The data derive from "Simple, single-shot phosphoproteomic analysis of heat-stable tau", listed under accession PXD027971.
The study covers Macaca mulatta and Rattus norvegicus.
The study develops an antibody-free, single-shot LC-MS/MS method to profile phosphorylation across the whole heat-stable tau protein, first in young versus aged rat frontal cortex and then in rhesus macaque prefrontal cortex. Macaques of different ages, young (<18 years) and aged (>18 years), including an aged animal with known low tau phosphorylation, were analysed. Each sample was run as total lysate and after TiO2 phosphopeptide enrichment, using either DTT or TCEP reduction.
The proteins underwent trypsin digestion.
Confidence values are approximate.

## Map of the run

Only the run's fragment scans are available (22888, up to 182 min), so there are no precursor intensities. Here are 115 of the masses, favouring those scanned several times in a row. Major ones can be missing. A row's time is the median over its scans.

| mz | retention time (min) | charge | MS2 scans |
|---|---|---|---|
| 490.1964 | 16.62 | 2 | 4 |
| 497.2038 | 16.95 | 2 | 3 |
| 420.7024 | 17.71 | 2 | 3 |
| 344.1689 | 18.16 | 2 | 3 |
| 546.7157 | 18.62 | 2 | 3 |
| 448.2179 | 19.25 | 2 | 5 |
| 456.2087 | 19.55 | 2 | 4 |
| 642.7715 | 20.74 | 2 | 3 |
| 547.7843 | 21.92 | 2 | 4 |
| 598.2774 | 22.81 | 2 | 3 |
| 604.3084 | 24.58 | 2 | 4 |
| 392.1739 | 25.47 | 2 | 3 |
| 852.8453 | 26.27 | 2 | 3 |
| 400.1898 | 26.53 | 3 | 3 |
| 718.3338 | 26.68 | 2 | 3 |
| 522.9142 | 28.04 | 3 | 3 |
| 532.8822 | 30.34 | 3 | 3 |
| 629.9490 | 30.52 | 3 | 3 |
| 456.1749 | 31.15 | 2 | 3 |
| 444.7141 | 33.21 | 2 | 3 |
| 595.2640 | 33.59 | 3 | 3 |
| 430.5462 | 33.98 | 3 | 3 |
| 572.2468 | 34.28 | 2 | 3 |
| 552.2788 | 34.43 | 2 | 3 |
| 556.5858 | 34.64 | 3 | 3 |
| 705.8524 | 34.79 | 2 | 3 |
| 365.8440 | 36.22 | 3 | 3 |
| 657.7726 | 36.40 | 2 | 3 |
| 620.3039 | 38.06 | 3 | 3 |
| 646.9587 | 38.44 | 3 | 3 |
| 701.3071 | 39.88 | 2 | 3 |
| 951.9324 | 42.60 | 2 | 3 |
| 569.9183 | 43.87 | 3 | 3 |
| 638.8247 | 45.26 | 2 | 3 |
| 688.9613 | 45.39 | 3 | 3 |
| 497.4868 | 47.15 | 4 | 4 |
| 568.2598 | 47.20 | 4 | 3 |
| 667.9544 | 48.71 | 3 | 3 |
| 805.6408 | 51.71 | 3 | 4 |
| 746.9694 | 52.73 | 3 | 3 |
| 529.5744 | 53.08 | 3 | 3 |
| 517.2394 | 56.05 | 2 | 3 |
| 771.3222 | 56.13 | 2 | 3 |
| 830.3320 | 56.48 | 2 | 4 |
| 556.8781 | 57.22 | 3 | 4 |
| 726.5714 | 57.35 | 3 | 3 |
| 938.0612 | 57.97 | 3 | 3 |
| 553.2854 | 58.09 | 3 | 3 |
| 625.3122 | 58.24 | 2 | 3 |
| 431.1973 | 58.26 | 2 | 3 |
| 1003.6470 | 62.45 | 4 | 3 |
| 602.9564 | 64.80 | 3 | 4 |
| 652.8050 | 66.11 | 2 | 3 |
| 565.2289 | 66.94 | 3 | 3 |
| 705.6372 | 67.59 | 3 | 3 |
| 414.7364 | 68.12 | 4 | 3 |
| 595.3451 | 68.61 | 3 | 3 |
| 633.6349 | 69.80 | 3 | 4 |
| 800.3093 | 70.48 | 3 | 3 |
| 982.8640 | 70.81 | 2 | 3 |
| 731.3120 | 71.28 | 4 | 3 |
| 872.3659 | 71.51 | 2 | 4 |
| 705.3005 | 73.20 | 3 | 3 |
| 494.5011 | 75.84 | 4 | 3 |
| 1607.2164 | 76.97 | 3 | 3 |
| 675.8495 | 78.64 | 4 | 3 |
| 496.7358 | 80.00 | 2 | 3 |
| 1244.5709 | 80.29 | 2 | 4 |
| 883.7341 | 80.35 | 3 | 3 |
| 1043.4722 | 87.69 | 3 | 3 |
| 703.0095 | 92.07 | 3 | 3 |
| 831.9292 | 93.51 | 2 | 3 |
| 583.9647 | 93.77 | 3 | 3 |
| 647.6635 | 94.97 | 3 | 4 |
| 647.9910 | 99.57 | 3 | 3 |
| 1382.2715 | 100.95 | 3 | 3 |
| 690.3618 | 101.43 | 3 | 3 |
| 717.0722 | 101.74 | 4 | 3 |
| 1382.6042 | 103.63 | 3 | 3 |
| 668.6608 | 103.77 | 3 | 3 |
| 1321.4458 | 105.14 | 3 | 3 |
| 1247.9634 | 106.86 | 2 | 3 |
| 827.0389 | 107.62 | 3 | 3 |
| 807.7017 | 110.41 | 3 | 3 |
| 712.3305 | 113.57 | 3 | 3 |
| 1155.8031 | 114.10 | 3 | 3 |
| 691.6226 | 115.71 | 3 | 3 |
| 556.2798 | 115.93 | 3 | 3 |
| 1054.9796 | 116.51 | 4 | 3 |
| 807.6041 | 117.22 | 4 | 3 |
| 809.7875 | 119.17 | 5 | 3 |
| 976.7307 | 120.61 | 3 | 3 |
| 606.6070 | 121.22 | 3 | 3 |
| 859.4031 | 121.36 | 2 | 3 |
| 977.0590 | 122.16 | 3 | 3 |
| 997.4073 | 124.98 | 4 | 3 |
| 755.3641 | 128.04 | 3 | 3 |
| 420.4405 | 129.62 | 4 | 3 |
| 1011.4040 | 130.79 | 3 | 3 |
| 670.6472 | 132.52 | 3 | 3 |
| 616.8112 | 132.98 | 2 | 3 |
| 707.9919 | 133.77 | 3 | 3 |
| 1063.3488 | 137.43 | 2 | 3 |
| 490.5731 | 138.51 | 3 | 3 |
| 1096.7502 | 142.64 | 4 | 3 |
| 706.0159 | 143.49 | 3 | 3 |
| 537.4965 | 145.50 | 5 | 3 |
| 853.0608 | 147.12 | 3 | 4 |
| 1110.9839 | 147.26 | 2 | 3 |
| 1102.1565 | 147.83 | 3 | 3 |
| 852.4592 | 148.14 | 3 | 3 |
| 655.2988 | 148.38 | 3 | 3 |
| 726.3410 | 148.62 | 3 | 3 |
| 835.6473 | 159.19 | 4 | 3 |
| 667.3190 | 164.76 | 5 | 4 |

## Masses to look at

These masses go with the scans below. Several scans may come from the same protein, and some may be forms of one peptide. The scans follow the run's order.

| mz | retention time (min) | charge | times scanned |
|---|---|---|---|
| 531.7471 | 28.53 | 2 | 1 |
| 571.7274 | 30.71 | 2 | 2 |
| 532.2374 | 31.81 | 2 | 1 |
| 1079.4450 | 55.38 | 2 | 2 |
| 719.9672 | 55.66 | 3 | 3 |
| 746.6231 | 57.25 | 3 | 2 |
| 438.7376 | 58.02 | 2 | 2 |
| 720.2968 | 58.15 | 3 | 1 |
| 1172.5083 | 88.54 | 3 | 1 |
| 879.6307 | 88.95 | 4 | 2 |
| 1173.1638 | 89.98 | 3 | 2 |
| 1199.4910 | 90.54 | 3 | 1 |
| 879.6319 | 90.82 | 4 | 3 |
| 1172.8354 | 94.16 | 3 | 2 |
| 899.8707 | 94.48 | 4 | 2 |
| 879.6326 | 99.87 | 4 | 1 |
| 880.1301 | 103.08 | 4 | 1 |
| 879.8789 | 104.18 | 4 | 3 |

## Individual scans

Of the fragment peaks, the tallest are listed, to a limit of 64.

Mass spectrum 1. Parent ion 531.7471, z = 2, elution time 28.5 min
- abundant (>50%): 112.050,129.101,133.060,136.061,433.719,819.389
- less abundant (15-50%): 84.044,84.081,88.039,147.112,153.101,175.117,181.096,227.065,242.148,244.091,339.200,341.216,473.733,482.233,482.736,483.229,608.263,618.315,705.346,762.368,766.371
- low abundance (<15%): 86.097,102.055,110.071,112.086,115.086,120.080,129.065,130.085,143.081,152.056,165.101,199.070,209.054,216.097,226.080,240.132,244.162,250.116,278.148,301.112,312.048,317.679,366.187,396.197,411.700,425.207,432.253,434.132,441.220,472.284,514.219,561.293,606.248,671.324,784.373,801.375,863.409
First choice: DQGGSGEGLSR (99%)
From: Microtubule-associated protein 2 (Map2, P15146, Rattus norvegicus)
Fragment matches: y1 175.117, y4 432.253, y5 561.293, y6 618.315, y7 705.346, y8 762.368, y9 819.389, b2 244.091, b3 301.112, y9-H2O 801.375, b2-H2O 226.080, b2-NH3 227.065, a1 88.039, a2 216.097, E-H2O immonium 84.044, L/I immonium 86.097, E immonium 102.055, R-NH3 immonium 112.086

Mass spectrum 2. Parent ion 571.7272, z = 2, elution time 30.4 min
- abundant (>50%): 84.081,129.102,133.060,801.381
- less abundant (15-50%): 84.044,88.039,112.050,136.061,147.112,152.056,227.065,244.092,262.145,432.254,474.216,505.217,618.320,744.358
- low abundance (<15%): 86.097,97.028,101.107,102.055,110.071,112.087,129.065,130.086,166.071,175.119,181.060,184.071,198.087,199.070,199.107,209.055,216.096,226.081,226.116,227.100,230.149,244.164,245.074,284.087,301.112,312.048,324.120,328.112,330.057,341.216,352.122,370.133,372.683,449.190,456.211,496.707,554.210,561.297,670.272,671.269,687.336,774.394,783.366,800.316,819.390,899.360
Relative to scan 1, the neutral mass is about 79.96 Da heavier. Shared peaks include scan 1's b2, b3, y1, y4, y5 and y6. Shifted by that mass: that scan's y9 to 899.360.
First choice: DQGGS(ph)GEGLSR (99%)
From: Microtubule-associated protein 2 (Map2, P15146, Rattus norvegicus)
Fragment matches: y1 175.119, y4 432.254, y5 561.297, y6 618.320, y9 899.360, b2 244.092, b3 301.112, y7-H3PO4 687.336, y8-H3PO4 744.358, y8-H3PO4 2+ 372.683, y9-H3PO4 801.381, b2-H2O 226.081, b2-NH3 227.065, b3-NH3 284.087, a1 88.039, a2 216.096, E-H2O immonium 84.044, L/I immonium 86.097, E immonium 102.055, R-NH3 immonium 112.087

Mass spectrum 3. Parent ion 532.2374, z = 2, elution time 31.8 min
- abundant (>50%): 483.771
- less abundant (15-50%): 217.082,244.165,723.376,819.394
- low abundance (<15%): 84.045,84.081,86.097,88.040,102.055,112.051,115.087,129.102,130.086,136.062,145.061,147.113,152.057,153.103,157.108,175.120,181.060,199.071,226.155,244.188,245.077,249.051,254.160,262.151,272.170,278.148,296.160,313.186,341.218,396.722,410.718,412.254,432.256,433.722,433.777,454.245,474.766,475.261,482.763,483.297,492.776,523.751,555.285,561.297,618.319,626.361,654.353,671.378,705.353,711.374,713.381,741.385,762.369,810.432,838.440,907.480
Against scan 1, the neutral mass is about 0.98 Da heavier. Recurring here: scan 1's y1, y4, y5, y6, y7, y8 and y9. Moved by the same mass: that scan's b2 to 245.077.
First choice: DQ(deam)GGSGEGLSR (98%)
From: Microtubule-associated protein 2 (Map2, P15146, Rattus norvegicus)
Fragment matches: y1 175.120, y2 262.151, y4 432.256, y5 561.297, y6 618.319, y7 705.353, y8 762.369, y9 819.394, b2 245.077, y1-H2O 157.108, a1 88.040, a2 217.082, E-H2O immonium 84.045, L/I immonium 86.097, E immonium 102.055

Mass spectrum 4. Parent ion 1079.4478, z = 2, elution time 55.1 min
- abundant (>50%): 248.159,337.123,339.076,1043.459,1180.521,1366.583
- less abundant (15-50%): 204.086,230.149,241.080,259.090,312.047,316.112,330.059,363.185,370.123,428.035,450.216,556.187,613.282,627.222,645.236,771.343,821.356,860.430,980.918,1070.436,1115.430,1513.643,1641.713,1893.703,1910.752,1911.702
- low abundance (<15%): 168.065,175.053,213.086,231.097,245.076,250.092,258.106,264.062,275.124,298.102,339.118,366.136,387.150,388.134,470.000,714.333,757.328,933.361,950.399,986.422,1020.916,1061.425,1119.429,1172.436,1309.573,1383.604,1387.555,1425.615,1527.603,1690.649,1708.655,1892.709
First choice: EEEEGAFGEHGSQGTYSDTK (99%)
From: Microtubule-associated protein 2 (Map2, P15146, Rattus norvegicus)
Fragment matches: y2 248.159, y3 363.185, y4 450.216, y5 613.282, y6 714.333, y7 771.343, y10 1043.459, y11 1180.521, y12 1309.573, y13 1366.583, y14 1513.643, y14 2+ 757.328, y16 1641.713, y16 2+ 821.356, y18 2+ 950.399, b2 259.090, b3 388.134, b6 645.236, b10 1115.430, b11 1172.436, b13 1387.555, b16 1708.655, b18 1910.752, y2-H2O 230.149, b2-H2O 241.080, b3-H2O 370.123, b5-H2O 556.187, b6-H2O 627.222, b15-H2O 1527.603, b16-H2O 1690.649, b18-H2O 1892.709, b18-NH3 1893.703, a2 231.097, p-H2O 2+ 1070.436, int(EGA) 258.106, int(EEG-H2O) 298.102, int(EEG) 316.112, int(EEGA) 387.150

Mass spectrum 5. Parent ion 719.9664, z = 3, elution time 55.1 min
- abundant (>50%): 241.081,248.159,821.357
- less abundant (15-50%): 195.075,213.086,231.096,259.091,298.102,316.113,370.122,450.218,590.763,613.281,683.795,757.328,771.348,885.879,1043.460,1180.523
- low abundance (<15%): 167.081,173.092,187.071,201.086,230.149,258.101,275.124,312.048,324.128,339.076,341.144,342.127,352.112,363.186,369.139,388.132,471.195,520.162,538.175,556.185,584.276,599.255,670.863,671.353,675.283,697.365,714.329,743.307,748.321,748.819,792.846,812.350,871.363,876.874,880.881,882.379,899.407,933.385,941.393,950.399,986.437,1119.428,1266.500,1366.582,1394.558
Same neutral mass as scan 4, in a different charge state and at about the same time. Shared peaks include scan 4's y6, y7, y10, y11, y13, y14 2+, y16 2+ and y18 2+.
First choice: EEEEGAFGEHGSQGTYSDTK (99%)
From: Microtubule-associated protein 2 (Map2, P15146, Rattus norvegicus)
Fragment matches: y2 248.159, y3 363.186, y4 450.218, y5 613.281, y6 714.329, y7 771.348, y8 899.407, y9 986.437, y10 1043.460, y11 1180.523, y11 2+ 590.763, y13 1366.582, y13 2+ 683.795, y14 2+ 757.328, y15 2+ 792.846, y16 2+ 821.357, y17 2+ 885.879, y18 2+ 950.399, b2 259.091, b3 388.132, y2-H2O 230.149, y3-H2O 2+ 173.092, y8-NH3 882.379, y13-NH3 2+ 675.283, y14-H2O 2+ 748.321, y14-NH3 2+ 748.819, y16-H2O 2+ 812.350, y17-H2O 2+ 876.874, y18-H2O 2+ 941.393, b2-H2O 241.081, b3-H2O 370.122, b5-H2O 556.185, a2 231.096, int(EG) 187.071, int(EEG-H2O) 298.102, int(EEG) 316.113, int(GEH) 324.128, int(FGEH) 471.195

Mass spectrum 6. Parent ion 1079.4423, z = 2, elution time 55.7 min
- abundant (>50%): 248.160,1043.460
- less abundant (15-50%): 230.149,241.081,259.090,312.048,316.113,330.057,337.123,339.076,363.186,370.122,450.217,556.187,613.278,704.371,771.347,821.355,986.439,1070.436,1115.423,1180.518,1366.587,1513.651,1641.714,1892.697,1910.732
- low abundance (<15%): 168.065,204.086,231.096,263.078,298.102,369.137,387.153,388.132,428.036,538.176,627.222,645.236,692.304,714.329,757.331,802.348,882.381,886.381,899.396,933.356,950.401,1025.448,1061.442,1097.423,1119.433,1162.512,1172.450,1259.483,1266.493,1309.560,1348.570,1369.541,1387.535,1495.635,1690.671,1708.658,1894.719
Same neutral mass as scan 5, at another charge. The peaks in common include that scan's y8, y9, y10, y11, y13, y14 2+, y16 2+ and y18 2+.
First choice: EEEEGAFGEHGSQGTYSDTK (99%)
From: Microtubule-associated protein 2 (Map2, P15146, Rattus norvegicus)
Fragment matches: y2 248.160, y3 363.186, y4 450.217, y5 613.278, y6 714.329, y7 771.347, y8 899.396, y9 986.439, y10 1043.460, y11 1180.518, y12 1309.560, y13 1366.587, y14 1513.651, y14 2+ 757.331, y16 1641.714, y16 2+ 821.355, y18 2+ 950.401, b2 259.090, b3 388.132, b6 645.236, b10 1115.423, b11 1172.450, b12 1259.483, b13 1387.535, b16 1708.658, b18 1910.732, y2-H2O 230.149, y8-NH3 882.381, y10-H2O 1025.448, y11-H2O 1162.512, y13-H2O 1348.570, y14-H2O 1495.635, b2-H2O 241.081, b3-H2O 370.122, b5-H2O 556.187, b6-H2O 627.222, b10-H2O 1097.423, b13-H2O 1369.541, b16-H2O 1690.671, b18-H2O 1892.697, a2 231.096, p-H2O 2+ 1070.436, int(EEG-H2O) 298.102, int(EEG) 316.113, int(EEGA) 387.153

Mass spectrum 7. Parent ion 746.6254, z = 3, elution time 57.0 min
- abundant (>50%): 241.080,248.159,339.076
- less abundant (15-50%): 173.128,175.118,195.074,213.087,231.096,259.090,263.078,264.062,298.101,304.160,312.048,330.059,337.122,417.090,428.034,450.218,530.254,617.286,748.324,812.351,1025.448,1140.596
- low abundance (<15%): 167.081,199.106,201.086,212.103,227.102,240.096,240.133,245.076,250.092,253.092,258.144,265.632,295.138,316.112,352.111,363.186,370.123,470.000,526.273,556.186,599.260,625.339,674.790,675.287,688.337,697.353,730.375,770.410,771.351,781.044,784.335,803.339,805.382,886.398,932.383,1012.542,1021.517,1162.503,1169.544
Relative to scan 4, this peptide measures about 79.97 Da heavier. Shared peaks include scan 4's b2, y2, y3, y4 and y7.
First choice: EEEEGAFGEHGS(ph)QGTYSDTK (95%)
From: Microtubule-associated protein 2 (Map2, P15146, Rattus norvegicus)
Fragment matches: y2 248.159, y3 363.186, y4 450.218, y7 771.351, b2 259.090, y10-H3PO4 1025.448, y11-H3PO4 1162.503, y13-H3PO4 2+ 674.790, y14-H3PO4 2+ 748.324, y16-H3PO4 2+ 812.351, b2-H2O 241.080, b3-H2O 370.123, b5-H2O 556.186, a2 231.096, int(EEG-H2O) 298.101, int(EEG) 316.112, y13-H3PO4 2+ isotope 675.287

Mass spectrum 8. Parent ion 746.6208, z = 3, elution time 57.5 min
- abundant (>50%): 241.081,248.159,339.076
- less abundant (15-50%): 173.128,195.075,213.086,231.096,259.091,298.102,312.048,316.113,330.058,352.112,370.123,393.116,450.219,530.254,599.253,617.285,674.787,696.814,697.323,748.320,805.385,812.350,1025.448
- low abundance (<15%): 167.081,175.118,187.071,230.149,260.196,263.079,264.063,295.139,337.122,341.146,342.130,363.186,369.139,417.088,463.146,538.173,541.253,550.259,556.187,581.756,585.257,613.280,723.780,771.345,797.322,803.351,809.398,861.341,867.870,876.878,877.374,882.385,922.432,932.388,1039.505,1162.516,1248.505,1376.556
The same precursor as scan 7. Shared peaks include that scan's b2, y2, y3, y4 and y7.
First choice: EEEEGAFGEHGS(ph)QGTYSDTK (99%)
From: Microtubule-associated protein 2 (Map2, P15146, Rattus norvegicus)
Fragment matches: y2 248.159, y3 363.186, y4 450.219, y5 613.280, y7 771.345, y13 2+ 723.780, y14 2+ 797.322, y16 2+ 861.341, b2 259.091, y2-H2O 230.149, y8-NH3 882.385, y10-H3PO4 1025.448, y11-H3PO4 1162.516, y11-H3PO4 2+ 581.756, y13-H3PO4 2+ 674.787, y14-H3PO4 2+ 748.320, y16-H3PO4 2+ 812.350, y17-H3PO4 2+ 876.878, b2-H2O 241.081, b3-H2O 370.123, b5-H2O 556.187, a2 231.096, int(EG) 187.071, int(EEG-H2O) 298.102, int(EEG) 316.113, y17-H3PO4 2+ isotope 877.374

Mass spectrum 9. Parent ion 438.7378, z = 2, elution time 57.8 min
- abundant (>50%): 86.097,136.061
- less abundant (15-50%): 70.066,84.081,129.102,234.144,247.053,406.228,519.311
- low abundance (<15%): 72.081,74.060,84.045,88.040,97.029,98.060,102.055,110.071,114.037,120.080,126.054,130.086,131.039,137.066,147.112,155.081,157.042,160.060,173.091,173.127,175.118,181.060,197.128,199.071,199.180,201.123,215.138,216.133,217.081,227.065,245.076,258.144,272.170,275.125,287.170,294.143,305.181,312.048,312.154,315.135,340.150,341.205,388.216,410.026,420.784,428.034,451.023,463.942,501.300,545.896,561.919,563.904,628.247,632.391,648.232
First choice: EDLLTASK (99%)
From: Microtubule-associated protein 2 (Map2, P15146, Rattus norvegicus)
Fragment matches: y1 147.112, y2 234.144, y3 305.181, y4 406.228, y5 519.311, y6 632.391, b2 245.076, y1-H2O 129.102, y1-NH3 130.086, y2-H2O 216.133, y3-H2O 287.170, y4-H2O 388.216, y5-H2O 501.300, b2-H2O 227.065, b3-H2O 340.150, a1 102.055, a2 217.081, int(TA-H2O) 155.081, int(TA) 173.091, int(LT-H2O) 197.128, int(LT) 215.138, T immonium 74.060, E-H2O immonium 84.045, K-NH3 immonium 84.081, L/I immonium 86.097, D immonium 88.040

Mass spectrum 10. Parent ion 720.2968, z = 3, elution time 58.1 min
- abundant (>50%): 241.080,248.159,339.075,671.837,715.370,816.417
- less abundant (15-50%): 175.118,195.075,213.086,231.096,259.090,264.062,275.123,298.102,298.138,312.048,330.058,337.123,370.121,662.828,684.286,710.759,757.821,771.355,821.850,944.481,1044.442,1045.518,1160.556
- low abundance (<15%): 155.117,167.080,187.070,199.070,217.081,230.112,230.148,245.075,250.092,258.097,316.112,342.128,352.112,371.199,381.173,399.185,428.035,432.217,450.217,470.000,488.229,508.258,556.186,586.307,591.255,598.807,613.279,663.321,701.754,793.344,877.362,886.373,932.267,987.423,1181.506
Against scan 4, the neutral mass is about 0.99 Da heavier. The peaks in common include scan 4's b2, y2, y4, y5 and y7. Shifted by that mass, divided by the ion's charge: scan 4's y10 to 1044.442, y11 to 1181.506, y14 2+ to 757.821, y16 2+ to 821.850.
First choice: EEEEGAFGEHGSQ(deam)GTYSDTK (98%)
From: Microtubule-associated protein 2 (Map2, P15146, Rattus norvegicus)
Fragment matches: y2 248.159, y4 450.217, y5 613.279, y7 771.355, y9 987.423, y10 1044.442, y11 1181.506, y11 2+ 591.255, y13 2+ 684.286, y14 2+ 757.821, y15 2+ 793.344, y16 2+ 821.850, y17 2+ 886.373, b2 259.090, y2-H2O 230.148, y5-H2O 2+ 298.138, y17-H2O 2+ 877.362, b2-H2O 241.080, b3-H2O 370.121, b5-H2O 556.186, a2 231.096, int(EEG-H2O) 298.102, int(EEG) 316.112

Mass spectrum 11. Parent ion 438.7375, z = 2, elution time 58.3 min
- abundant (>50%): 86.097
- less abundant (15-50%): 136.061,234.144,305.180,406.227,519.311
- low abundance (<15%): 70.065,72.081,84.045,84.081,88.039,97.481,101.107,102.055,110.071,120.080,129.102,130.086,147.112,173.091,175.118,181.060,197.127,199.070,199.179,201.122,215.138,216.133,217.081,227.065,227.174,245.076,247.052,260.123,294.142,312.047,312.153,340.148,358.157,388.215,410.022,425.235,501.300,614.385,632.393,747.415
Same precursor as scan 9. The peaks in common include scan 9's b2, y1, y2, y3, y4, y5 and y6.
First choice: EDLLTASK (99%)
From: Microtubule-associated protein 2 (Map2, P15146, Rattus norvegicus)
Fragment matches: y1 147.112, y2 234.144, y3 305.180, y4 406.227, y5 519.311, y6 632.393, y7 747.415, b2 245.076, b3 358.157, y1-H2O 129.102, y1-NH3 130.086, y2-H2O 216.133, y4-H2O 388.215, y5-H2O 501.300, y6-H2O 614.385, b2-H2O 227.065, b3-H2O 340.148, a1 102.055, a2 217.081, int(TA) 173.091, int(LT-H2O) 197.127, int(LL-CO) 199.179, int(LT) 215.138, int(LL) 227.174, int(TAS) 260.123, E-H2O immonium 84.045, K-NH3 immonium 84.081, L/I immonium 86.097, D immonium 88.039, K immonium 101.107

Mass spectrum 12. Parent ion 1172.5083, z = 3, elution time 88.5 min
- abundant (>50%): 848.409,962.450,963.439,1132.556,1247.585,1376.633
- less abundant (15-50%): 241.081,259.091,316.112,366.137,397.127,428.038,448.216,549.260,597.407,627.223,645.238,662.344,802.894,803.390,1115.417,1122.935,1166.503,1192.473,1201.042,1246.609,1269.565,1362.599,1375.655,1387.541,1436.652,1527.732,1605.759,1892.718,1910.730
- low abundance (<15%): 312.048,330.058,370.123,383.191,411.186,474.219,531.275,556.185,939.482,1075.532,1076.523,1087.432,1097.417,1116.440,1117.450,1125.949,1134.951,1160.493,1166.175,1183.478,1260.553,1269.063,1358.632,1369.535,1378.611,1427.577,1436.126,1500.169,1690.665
Against scan 10, this peptide measures about 1356.63 Da heavier. Shared peaks include that scan's b2. Moved by the same mass, divided by the ion's charge: scan 10's y11 2+ to 1269.565 (y24 2+ here), y13 2+ to 1362.599 (y26 2+ here), y14 2+ to 1436.126 (y27 2+ here), y16 2+ to 1500.169 (y29 2+ here).
First choice: EEEEGAFGEHGSQGTYSDTKEN(deam)GINGELTSADR (99%)
From: Microtubule-associated protein 2 (Map2, P15146, Rattus norvegicus)
Fragment matches: y4 448.216, y5 549.260, y6 662.344, y8 848.409, y9 962.450, y10 1075.532, y11 1132.556, y12 1247.585, y13 1376.633, y15 1605.759, y15 2+ 803.390, y23 2+ 1201.042, y24 2+ 1269.565, y26 2+ 1362.599, y27 2+ 1436.126, y29 2+ 1500.169, b2 259.091, b6 645.238, b10 1115.417, b13 1387.541, b18 1910.730, b21 2+ 1134.951, b22 2+ 1192.473, b27 2+ 1427.577, y13-H2O 1358.632, y24-H2O 2+ 1260.553, b2-H2O 241.081, b3-H2O 370.123, b5-H2O 556.185, b6-H2O 627.223, b10-H2O 1097.417, b13-H2O 1369.535, b16-H2O 1690.665, b18-H2O 1892.718, b21-H2O 2+ 1125.949, b22-H2O 2+ 1183.478, a10 1087.432, p-H2O 3+ 1166.503, int(EEG) 316.112, int(DTKE) 474.219

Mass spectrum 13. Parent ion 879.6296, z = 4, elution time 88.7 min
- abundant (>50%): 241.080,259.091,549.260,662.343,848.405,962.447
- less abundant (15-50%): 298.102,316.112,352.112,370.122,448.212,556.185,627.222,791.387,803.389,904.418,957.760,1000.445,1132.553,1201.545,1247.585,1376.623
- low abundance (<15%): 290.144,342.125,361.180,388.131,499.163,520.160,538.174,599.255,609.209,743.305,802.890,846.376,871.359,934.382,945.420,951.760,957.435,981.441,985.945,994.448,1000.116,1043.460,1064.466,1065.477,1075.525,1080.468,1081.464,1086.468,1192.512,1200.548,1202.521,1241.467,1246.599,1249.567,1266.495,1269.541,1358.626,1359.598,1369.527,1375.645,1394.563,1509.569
Same neutral mass as scan 12, at another charge and at about the same time. Shared peaks include scan 12's y6, y8, y9, y10, y11, y12, y13 and y15 2+.
First choice: EEEEGAFGEHGSQGTYSDTKEN(deam)GINGELTSADR (98%)
From: Microtubule-associated protein 2 (Map2, P15146, Rattus norvegicus)
Fragment matches: y2 290.144, y3 361.180, y4 448.212, y5 549.260, y6 662.343, y7 791.387, y8 848.405, y9 962.447, y10 1075.525, y11 1132.553, y12 1247.585, y13 1376.623, y15 2+ 803.389, y17 2+ 904.418, y18 2+ 985.945, y27 3+ 957.760, y28 3+ 981.441, y29 3+ 1000.445, y30 3+ 1043.460, y31 3+ 1086.468, b2 259.091, b3 388.131, y9-NH3 945.420, y13-H2O 1358.626, y13-NH3 1359.598, y23-NH3 2+ 1192.512, b2-H2O 241.080, b3-H2O 370.122, b4-H2O 499.163, b5-H2O 556.185, b6-H2O 627.222, b12-H2O 1241.467, b13-H2O 1369.527, int(EEG-H2O) 298.102, int(EEG) 316.112

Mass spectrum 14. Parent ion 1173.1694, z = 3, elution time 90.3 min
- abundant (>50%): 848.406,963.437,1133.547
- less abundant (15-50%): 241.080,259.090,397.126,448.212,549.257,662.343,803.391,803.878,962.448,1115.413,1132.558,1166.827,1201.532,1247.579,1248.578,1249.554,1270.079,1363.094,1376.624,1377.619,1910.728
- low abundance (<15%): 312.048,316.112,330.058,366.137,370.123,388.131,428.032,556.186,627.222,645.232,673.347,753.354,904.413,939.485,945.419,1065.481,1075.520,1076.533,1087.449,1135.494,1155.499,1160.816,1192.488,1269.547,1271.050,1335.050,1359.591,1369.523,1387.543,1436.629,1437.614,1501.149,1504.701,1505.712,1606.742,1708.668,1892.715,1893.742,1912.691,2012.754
First choice: EEEEGAFGEHGSQGTYSDTKEN(deam)GINGELTSADR selected as M+2 (85%) or EEEEGAFGEHGSQGTYSDTKENGIN(deam)GELTSADR selected as M+2 (5%)
From: Microtubule-associated protein 2 (Map2, P15146, Rattus norvegicus)
Fragment matches (first sequence): y4 448.212, y5 549.257, y6 662.343, y8 848.406, y9 962.448, y10 1075.520, y11 1132.558, y12 1247.579, y13 1376.624, y14 1504.701, y15 2+ 803.391, y17 2+ 904.413, y24 2+ 1269.547, b2 259.090, b3 388.131, b6 645.232, b10 1115.413, b13 1387.543, b16 1708.668, b18 1910.728, b22 2+ 1192.488, y9-NH3 945.419, y13-NH3 1359.591, b2-H2O 241.080, b3-H2O 370.123, b5-H2O 556.186, b6-H2O 627.222, b13-H2O 1369.523, b18-H2O 1892.715, p-NH3 3+ 1166.827, int(EEG) 316.112, y10 isotope 1076.533, y12 isotope 1248.578, y13 isotope 1377.619, y14 isotope 1505.712

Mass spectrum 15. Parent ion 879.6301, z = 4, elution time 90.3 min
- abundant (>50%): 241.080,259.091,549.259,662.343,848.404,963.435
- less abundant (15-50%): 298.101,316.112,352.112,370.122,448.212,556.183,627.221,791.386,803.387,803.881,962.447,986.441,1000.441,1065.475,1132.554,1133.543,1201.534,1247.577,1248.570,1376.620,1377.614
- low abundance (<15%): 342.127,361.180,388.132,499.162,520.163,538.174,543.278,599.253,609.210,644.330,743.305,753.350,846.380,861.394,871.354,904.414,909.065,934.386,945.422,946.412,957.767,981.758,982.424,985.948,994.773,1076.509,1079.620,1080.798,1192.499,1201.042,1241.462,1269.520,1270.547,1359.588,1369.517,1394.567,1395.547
The same precursor as scan 13, but 2 min later. A modification may sit on another residue here, which would move the fragments between the two sites. The peaks in common include that scan's y7, y8, y12, y13, y15 2+, y17 2+, y18 2+ and y29 3+.
First choice: EEEEGAFGEHGSQGTYSDTKENGIN(deam)GELTSADR (65%) or EEEEGAFGEHGSQGTYSDTKEN(deam)GINGELTSADR (30%)
From: Microtubule-associated protein 2 (Map2, P15146, Rattus norvegicus)
Fragment matches (first sequence): y3 361.180, y4 448.212, y5 549.259, y6 662.343, y7 791.386, y8 848.404, y9 963.435, y10 1076.509, y11 1133.543, y12 1247.577, y13 1376.620, y15 2+ 803.387, y17 2+ 904.414, y18 2+ 985.948, y23 2+ 1201.042, y29 3+ 1000.441, b2 259.091, b3 388.132, y6-H2O 644.330, y9-H2O 945.422, y9-NH3 946.412, y13-NH3 1359.588, b2-H2O 241.080, b3-H2O 370.122, b4-H2O 499.162, b5-H2O 556.183, b6-H2O 627.221, b12-H2O 1241.462, b13-H2O 1369.517, int(EEG-H2O) 298.101, int(EEG) 316.112, y18 2+ isotope 986.441, y23 2+ isotope 1201.534, y13 isotope 1377.614

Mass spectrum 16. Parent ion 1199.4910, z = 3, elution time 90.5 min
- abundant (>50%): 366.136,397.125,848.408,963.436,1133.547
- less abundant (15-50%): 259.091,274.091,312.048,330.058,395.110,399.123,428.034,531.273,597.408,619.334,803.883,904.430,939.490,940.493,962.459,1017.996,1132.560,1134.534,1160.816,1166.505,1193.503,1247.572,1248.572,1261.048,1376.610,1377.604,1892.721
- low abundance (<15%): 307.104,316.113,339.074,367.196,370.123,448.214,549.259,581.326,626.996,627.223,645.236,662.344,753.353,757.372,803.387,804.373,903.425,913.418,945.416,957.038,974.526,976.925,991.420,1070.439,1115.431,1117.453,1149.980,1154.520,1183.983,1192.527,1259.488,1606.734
First choice: EEEEGAFGEHGSQGT(ph)YSDTKENGIN(deam)GELTSADR selected as M+1 (60%) or EEEEGAFGEHGSQGT(ph)YSDTKEN(deam)GINGELTSADR selected as M+1 (30%)
From: Microtubule-associated protein 2 (Map2, P15146, Rattus norvegicus)
Fragment matches (first sequence): y4 448.214, y5 549.259, y6 662.344, y8 848.408, y9 963.436, y11 1133.547, y12 1247.572, y13 1376.610, y15 2+ 803.387, y17 2+ 904.430, b2 259.091, b6 645.236, b10 1115.431, b12 1259.488, y9-H2O 945.416, b3-H2O 370.123, b6-H2O 627.223, b18-H3PO4 1892.721, p-H3PO4 3+ 1166.505, int(EEG) 316.113, y15 2+ isotope 803.883, y12 isotope 1248.572, y13 isotope 1377.604

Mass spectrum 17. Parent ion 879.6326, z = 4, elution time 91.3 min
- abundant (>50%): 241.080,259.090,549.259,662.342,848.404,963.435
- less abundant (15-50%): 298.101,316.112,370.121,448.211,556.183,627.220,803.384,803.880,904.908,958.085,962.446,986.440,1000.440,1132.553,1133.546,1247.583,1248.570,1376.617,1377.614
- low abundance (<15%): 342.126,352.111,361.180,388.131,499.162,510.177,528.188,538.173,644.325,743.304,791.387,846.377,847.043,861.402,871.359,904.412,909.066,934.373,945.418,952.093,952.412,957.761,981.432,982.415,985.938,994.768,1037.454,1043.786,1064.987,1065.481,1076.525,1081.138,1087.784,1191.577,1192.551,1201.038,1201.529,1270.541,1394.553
Same neutral mass as scan 12, at another charge, but 3 min later. Recurring here: that scan's y6, y8, y9, y11, y12, y13, y15 2+ and y23 2+.
First choice: EEEEGAFGEHGSQGTYSDTKEN(deam)GINGELTSADR (70%) or EEEEGAFGEHGSQGTYSDTKENGIN(deam)GELTSADR (25%)
From: Microtubule-associated protein 2 (Map2, P15146, Rattus norvegicus)
Fragment matches (first sequence): y3 361.180, y4 448.211, y5 549.259, y6 662.342, y7 791.387, y8 848.404, y9 962.446, y11 1132.553, y12 1247.583, y13 1376.617, y15 2+ 803.384, y17 2+ 904.412, y18 2+ 985.938, y20 2+ 1064.987, y23 2+ 1201.038, y27 3+ 957.761, y28 3+ 981.432, y29 3+ 1000.440, b2 259.090, b3 388.131, y6-H2O 644.325, y9-NH3 945.418, b2-H2O 241.080, b3-H2O 370.121, b4-H2O 499.162, b5-H2O 556.183, b6-H2O 627.220, int(EEG-H2O) 298.101, int(EEG) 316.112, y15 2+ isotope 803.880, y17 2+ isotope 904.908, y18 2+ isotope 986.440, y20 2+ isotope 1065.481, y23 2+ isotope 1201.529, y13 isotope 1377.614

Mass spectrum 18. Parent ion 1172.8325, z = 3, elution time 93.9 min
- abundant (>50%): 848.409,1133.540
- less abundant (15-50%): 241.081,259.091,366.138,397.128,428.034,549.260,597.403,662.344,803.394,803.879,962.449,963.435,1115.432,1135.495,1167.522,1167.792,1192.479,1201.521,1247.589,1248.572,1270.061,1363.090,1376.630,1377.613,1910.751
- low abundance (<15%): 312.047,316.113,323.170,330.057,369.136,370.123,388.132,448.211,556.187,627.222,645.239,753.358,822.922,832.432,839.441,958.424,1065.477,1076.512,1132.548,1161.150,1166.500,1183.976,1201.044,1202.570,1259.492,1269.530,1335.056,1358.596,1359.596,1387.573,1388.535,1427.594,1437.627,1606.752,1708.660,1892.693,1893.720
First choice: EEEEGAFGEHGSQGTYSDTKENGIN(deam)GELTSADR selected as M+1 (85%)
From: Microtubule-associated protein 2 (Map2, P15146, Rattus norvegicus)
Fragment matches: y4 448.211, y5 549.260, y6 662.344, y8 848.409, y9 963.435, y10 1076.512, y11 1133.540, y12 1247.589, y13 1376.630, y15 2+ 803.394, y23 2+ 1201.044, b2 259.091, b3 388.132, b6 645.239, b10 1115.432, b12 1259.492, b16 1708.660, b18 1910.751, b27 2+ 1427.594, y6-NH3 2+ 323.170, y13-H2O 1358.596, y13-NH3 1359.596, b2-H2O 241.081, b3-H2O 370.123, b5-H2O 556.187, b6-H2O 627.222, b18-H2O 1892.693, b18-NH3 1893.720, p-H2O 3+ 1166.500, int(EEG) 316.113

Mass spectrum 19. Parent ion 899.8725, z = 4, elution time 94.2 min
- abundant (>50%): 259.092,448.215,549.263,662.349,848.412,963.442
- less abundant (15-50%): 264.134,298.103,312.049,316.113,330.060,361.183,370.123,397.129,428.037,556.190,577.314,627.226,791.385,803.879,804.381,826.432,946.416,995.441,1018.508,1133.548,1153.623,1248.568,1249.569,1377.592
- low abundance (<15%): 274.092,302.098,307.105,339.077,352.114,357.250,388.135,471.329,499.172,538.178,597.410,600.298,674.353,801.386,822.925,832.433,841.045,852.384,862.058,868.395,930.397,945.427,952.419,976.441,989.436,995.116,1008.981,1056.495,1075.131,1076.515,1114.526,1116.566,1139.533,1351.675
First choice: EEEEGAFGEHGS(ph)QGTYSDTKENGIN(deam)GELTSADR selected as M+1 (90%)
From: Microtubule-associated protein 2 (Map2, P15146, Rattus norvegicus)
Fragment matches: y3 361.183, y4 448.215, y5 549.263, y6 662.349, y7 791.385, y8 848.412, y9 963.442, y10 1076.515, y11 1133.548, b2 259.092, b3 388.135, y9-H2O 945.427, y9-NH3 946.416, y16-NH3 2+ 852.384, b3-H2O 370.123, b4-H2O 499.172, b5-H2O 556.190, b6-H2O 627.226, int(EEG-H2O) 298.103, int(N(deam)GE) 302.098, int(EEG) 316.113

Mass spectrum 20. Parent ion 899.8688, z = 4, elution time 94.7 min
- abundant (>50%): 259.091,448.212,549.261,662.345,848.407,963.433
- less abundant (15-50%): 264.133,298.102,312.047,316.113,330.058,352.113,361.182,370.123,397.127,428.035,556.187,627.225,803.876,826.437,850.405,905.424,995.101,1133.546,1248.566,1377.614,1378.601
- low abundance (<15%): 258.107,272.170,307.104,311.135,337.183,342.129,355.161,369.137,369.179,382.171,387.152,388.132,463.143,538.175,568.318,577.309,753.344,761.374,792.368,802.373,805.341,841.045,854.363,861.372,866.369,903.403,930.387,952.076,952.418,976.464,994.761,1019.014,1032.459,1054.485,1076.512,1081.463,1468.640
First choice: EEEEGAFGEHGS(ph)QGTYSDTKENGIN(deam)GELTSADR selected as M+1 (90%)
From: Microtubule-associated protein 2 (Map2, P15146, Rattus norvegicus)
Fragment matches: y3 361.182, y4 448.212, y5 549.261, y6 662.345, y8 848.407, y9 963.433, y10 1076.512, y11 1133.546, b2 259.091, b3 388.132, b3-H2O 370.123, b5-H2O 556.187, b6-H2O 627.225, int(EGA) 258.107, int(EEG-H2O) 298.102, int(EEG) 316.113, int(EEGA) 387.152

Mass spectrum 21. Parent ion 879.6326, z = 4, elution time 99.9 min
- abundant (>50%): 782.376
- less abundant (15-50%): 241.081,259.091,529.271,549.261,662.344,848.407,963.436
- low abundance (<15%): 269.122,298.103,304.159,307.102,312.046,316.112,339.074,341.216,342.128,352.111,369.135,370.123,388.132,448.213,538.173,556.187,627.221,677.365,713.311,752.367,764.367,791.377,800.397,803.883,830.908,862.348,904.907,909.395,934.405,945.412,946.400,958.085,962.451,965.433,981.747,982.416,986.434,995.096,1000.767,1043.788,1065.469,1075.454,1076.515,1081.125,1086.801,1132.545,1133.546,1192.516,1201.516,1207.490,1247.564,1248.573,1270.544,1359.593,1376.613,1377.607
Same neutral mass as scan 12, at another charge, but 11 min later. A modification may sit on another residue here, which would move the fragments between the two sites. Recurring here: that scan's b2, y4, y5, y6, y8, y12 and y13.
First choice: EEEEGAFGEHGSQGTYSDTKENGIN(deam)GELTSADR (85%)
From: Microtubule-associated protein 2 (Map2, P15146, Rattus norvegicus)
Fragment matches: y4 448.213, y5 549.261, y6 662.344, y7 791.377, y8 848.407, y9 963.436, y10 1076.515, y11 1133.546, y12 1247.564, y13 1376.613, b2 259.091, b3 388.132, y9-H2O 945.412, y9-NH3 946.400, y13-NH3 1359.593, y23-NH3 2+ 1192.516, b2-H2O 241.081, b3-H2O 370.123, b5-H2O 556.187, b6-H2O 627.221, int(EEG-H2O) 298.103, int(EEG) 316.112

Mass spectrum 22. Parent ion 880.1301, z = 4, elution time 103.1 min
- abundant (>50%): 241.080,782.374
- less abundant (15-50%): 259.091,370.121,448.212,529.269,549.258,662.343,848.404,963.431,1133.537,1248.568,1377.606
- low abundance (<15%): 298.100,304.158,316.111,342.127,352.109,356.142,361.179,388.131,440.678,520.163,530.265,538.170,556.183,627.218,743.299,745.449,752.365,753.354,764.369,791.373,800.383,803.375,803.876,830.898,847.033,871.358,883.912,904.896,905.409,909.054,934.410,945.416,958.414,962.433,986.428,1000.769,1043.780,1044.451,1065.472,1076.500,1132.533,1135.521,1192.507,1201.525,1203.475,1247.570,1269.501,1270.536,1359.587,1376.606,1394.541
First choice: EEEEGAFGEHGSQGTYSDTKENGIN(deam)GELTSADR selected as M+2 (90%)
From: Microtubule-associated protein 2 (Map2, P15146, Rattus norvegicus)
Fragment matches: y3 361.179, y4 448.212, y5 549.258, y6 662.343, y8 848.404, y9 963.431, y11 1133.537, y12 1247.570, y13 1376.606, y15 2+ 803.375, b2 259.091, b3 388.131, y9-H2O 945.416, y13-NH3 1359.587, y23-NH3 2+ 1192.507, b2-H2O 241.080, b3-H2O 370.121, b5-H2O 556.183, b6-H2O 627.218, int(EEG-H2O) 298.100, int(EEG) 316.111, y15 2+ isotope 803.876, y12 isotope 1248.568, y13 isotope 1377.606

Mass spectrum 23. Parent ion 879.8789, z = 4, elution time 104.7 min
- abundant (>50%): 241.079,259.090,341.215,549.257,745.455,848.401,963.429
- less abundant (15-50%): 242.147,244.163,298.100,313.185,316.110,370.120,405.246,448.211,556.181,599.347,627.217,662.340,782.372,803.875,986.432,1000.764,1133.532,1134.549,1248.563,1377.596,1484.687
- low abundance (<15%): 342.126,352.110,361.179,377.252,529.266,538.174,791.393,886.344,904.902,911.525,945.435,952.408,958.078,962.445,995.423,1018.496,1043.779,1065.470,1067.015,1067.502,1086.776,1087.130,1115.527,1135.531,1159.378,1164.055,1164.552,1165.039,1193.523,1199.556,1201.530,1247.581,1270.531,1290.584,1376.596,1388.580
First choice: EEEEGAFGEHGSQGTYSDTKENGIN(deam)GELTSADR selected as M+1 (90%)
From: Microtubule-associated protein 2 (Map2, P15146, Rattus norvegicus)
Fragment matches: y3 361.179, y4 448.211, y5 549.257, y6 662.340, y8 848.401, y9 963.429, y11 1133.532, y12 1247.581, b2 259.090, y11-H2O 1115.527, b2-H2O 241.079, b3-H2O 370.120, b5-H2O 556.181, b6-H2O 627.217, int(EEG-H2O) 298.100, int(EEG) 316.110

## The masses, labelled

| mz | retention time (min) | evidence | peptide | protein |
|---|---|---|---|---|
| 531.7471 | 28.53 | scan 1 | DQGGSGEGLSR | Map2 |
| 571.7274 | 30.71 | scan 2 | DQGGS(ph)GEGLSR | Map2 |
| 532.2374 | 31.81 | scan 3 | DQ(deam)GGSGEGLSR | Map2 |
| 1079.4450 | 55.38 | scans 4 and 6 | EEEEGAFGEHGSQGTYSDTK | Map2 |
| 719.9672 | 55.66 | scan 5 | EEEEGAFGEHGSQGTYSDTK | Map2 |
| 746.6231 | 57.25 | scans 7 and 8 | EEEEGAFGEHGS(ph)QGTYSDTK | Map2 |
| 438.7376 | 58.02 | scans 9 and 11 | EDLLTASK | Map2 |
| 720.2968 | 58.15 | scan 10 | EEEEGAFGEHGSQ(deam)GTYSDTK | Map2 |
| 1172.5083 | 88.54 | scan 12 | EEEEGAFGEHGSQGTYSDTKEN(deam)GINGELTSADR | Map2 |
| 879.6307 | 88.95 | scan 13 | EEEEGAFGEHGSQGTYSDTKEN(deam)GINGELTSADR | Map2 |
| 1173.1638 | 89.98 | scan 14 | EEEEGAFGEHGSQGTYSDTKEN(deam)GINGELTSADR selected as M+2 | Map2 |
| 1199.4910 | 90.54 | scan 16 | EEEEGAFGEHGSQGT(ph)YSDTKENGIN(deam)GELTSADR selected as M+1 (uncertain) | Map2 |
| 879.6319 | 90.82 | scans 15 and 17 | EEEEGAFGEHGSQGTYSDTKEN(deam)GINGELTSADR (site uncertain) | Map2 |
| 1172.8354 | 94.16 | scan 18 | EEEEGAFGEHGSQGTYSDTKENGIN(deam)GELTSADR selected as M+1 | Map2 |
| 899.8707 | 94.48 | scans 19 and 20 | EEEEGAFGEHGS(ph)QGTYSDTKENGIN(deam)GELTSADR selected as M+1 | Map2 |
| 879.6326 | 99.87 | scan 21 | EEEEGAFGEHGSQGTYSDTKENGIN(deam)GELTSADR | Map2 |
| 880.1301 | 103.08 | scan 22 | EEEEGAFGEHGSQGTYSDTKENGIN(deam)GELTSADR selected as M+2 | Map2 |
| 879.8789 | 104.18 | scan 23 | EEEEGAFGEHGSQGTYSDTKENGIN(deam)GELTSADR selected as M+1 | Map2 |

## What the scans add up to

- Scans 1, 2, 3, 4, 5, 6, 7, 8, 9, 10, 11, 12, 13, 14, 15, 16, 17, 18, 19, 20, 21, 22 and 23: 4 peptides of Microtubule-associated protein 2 (Map2, P15146, Rattus norvegicus). These scans cover residues 33-43, 52-84 and 151-158 of its 1861 residues.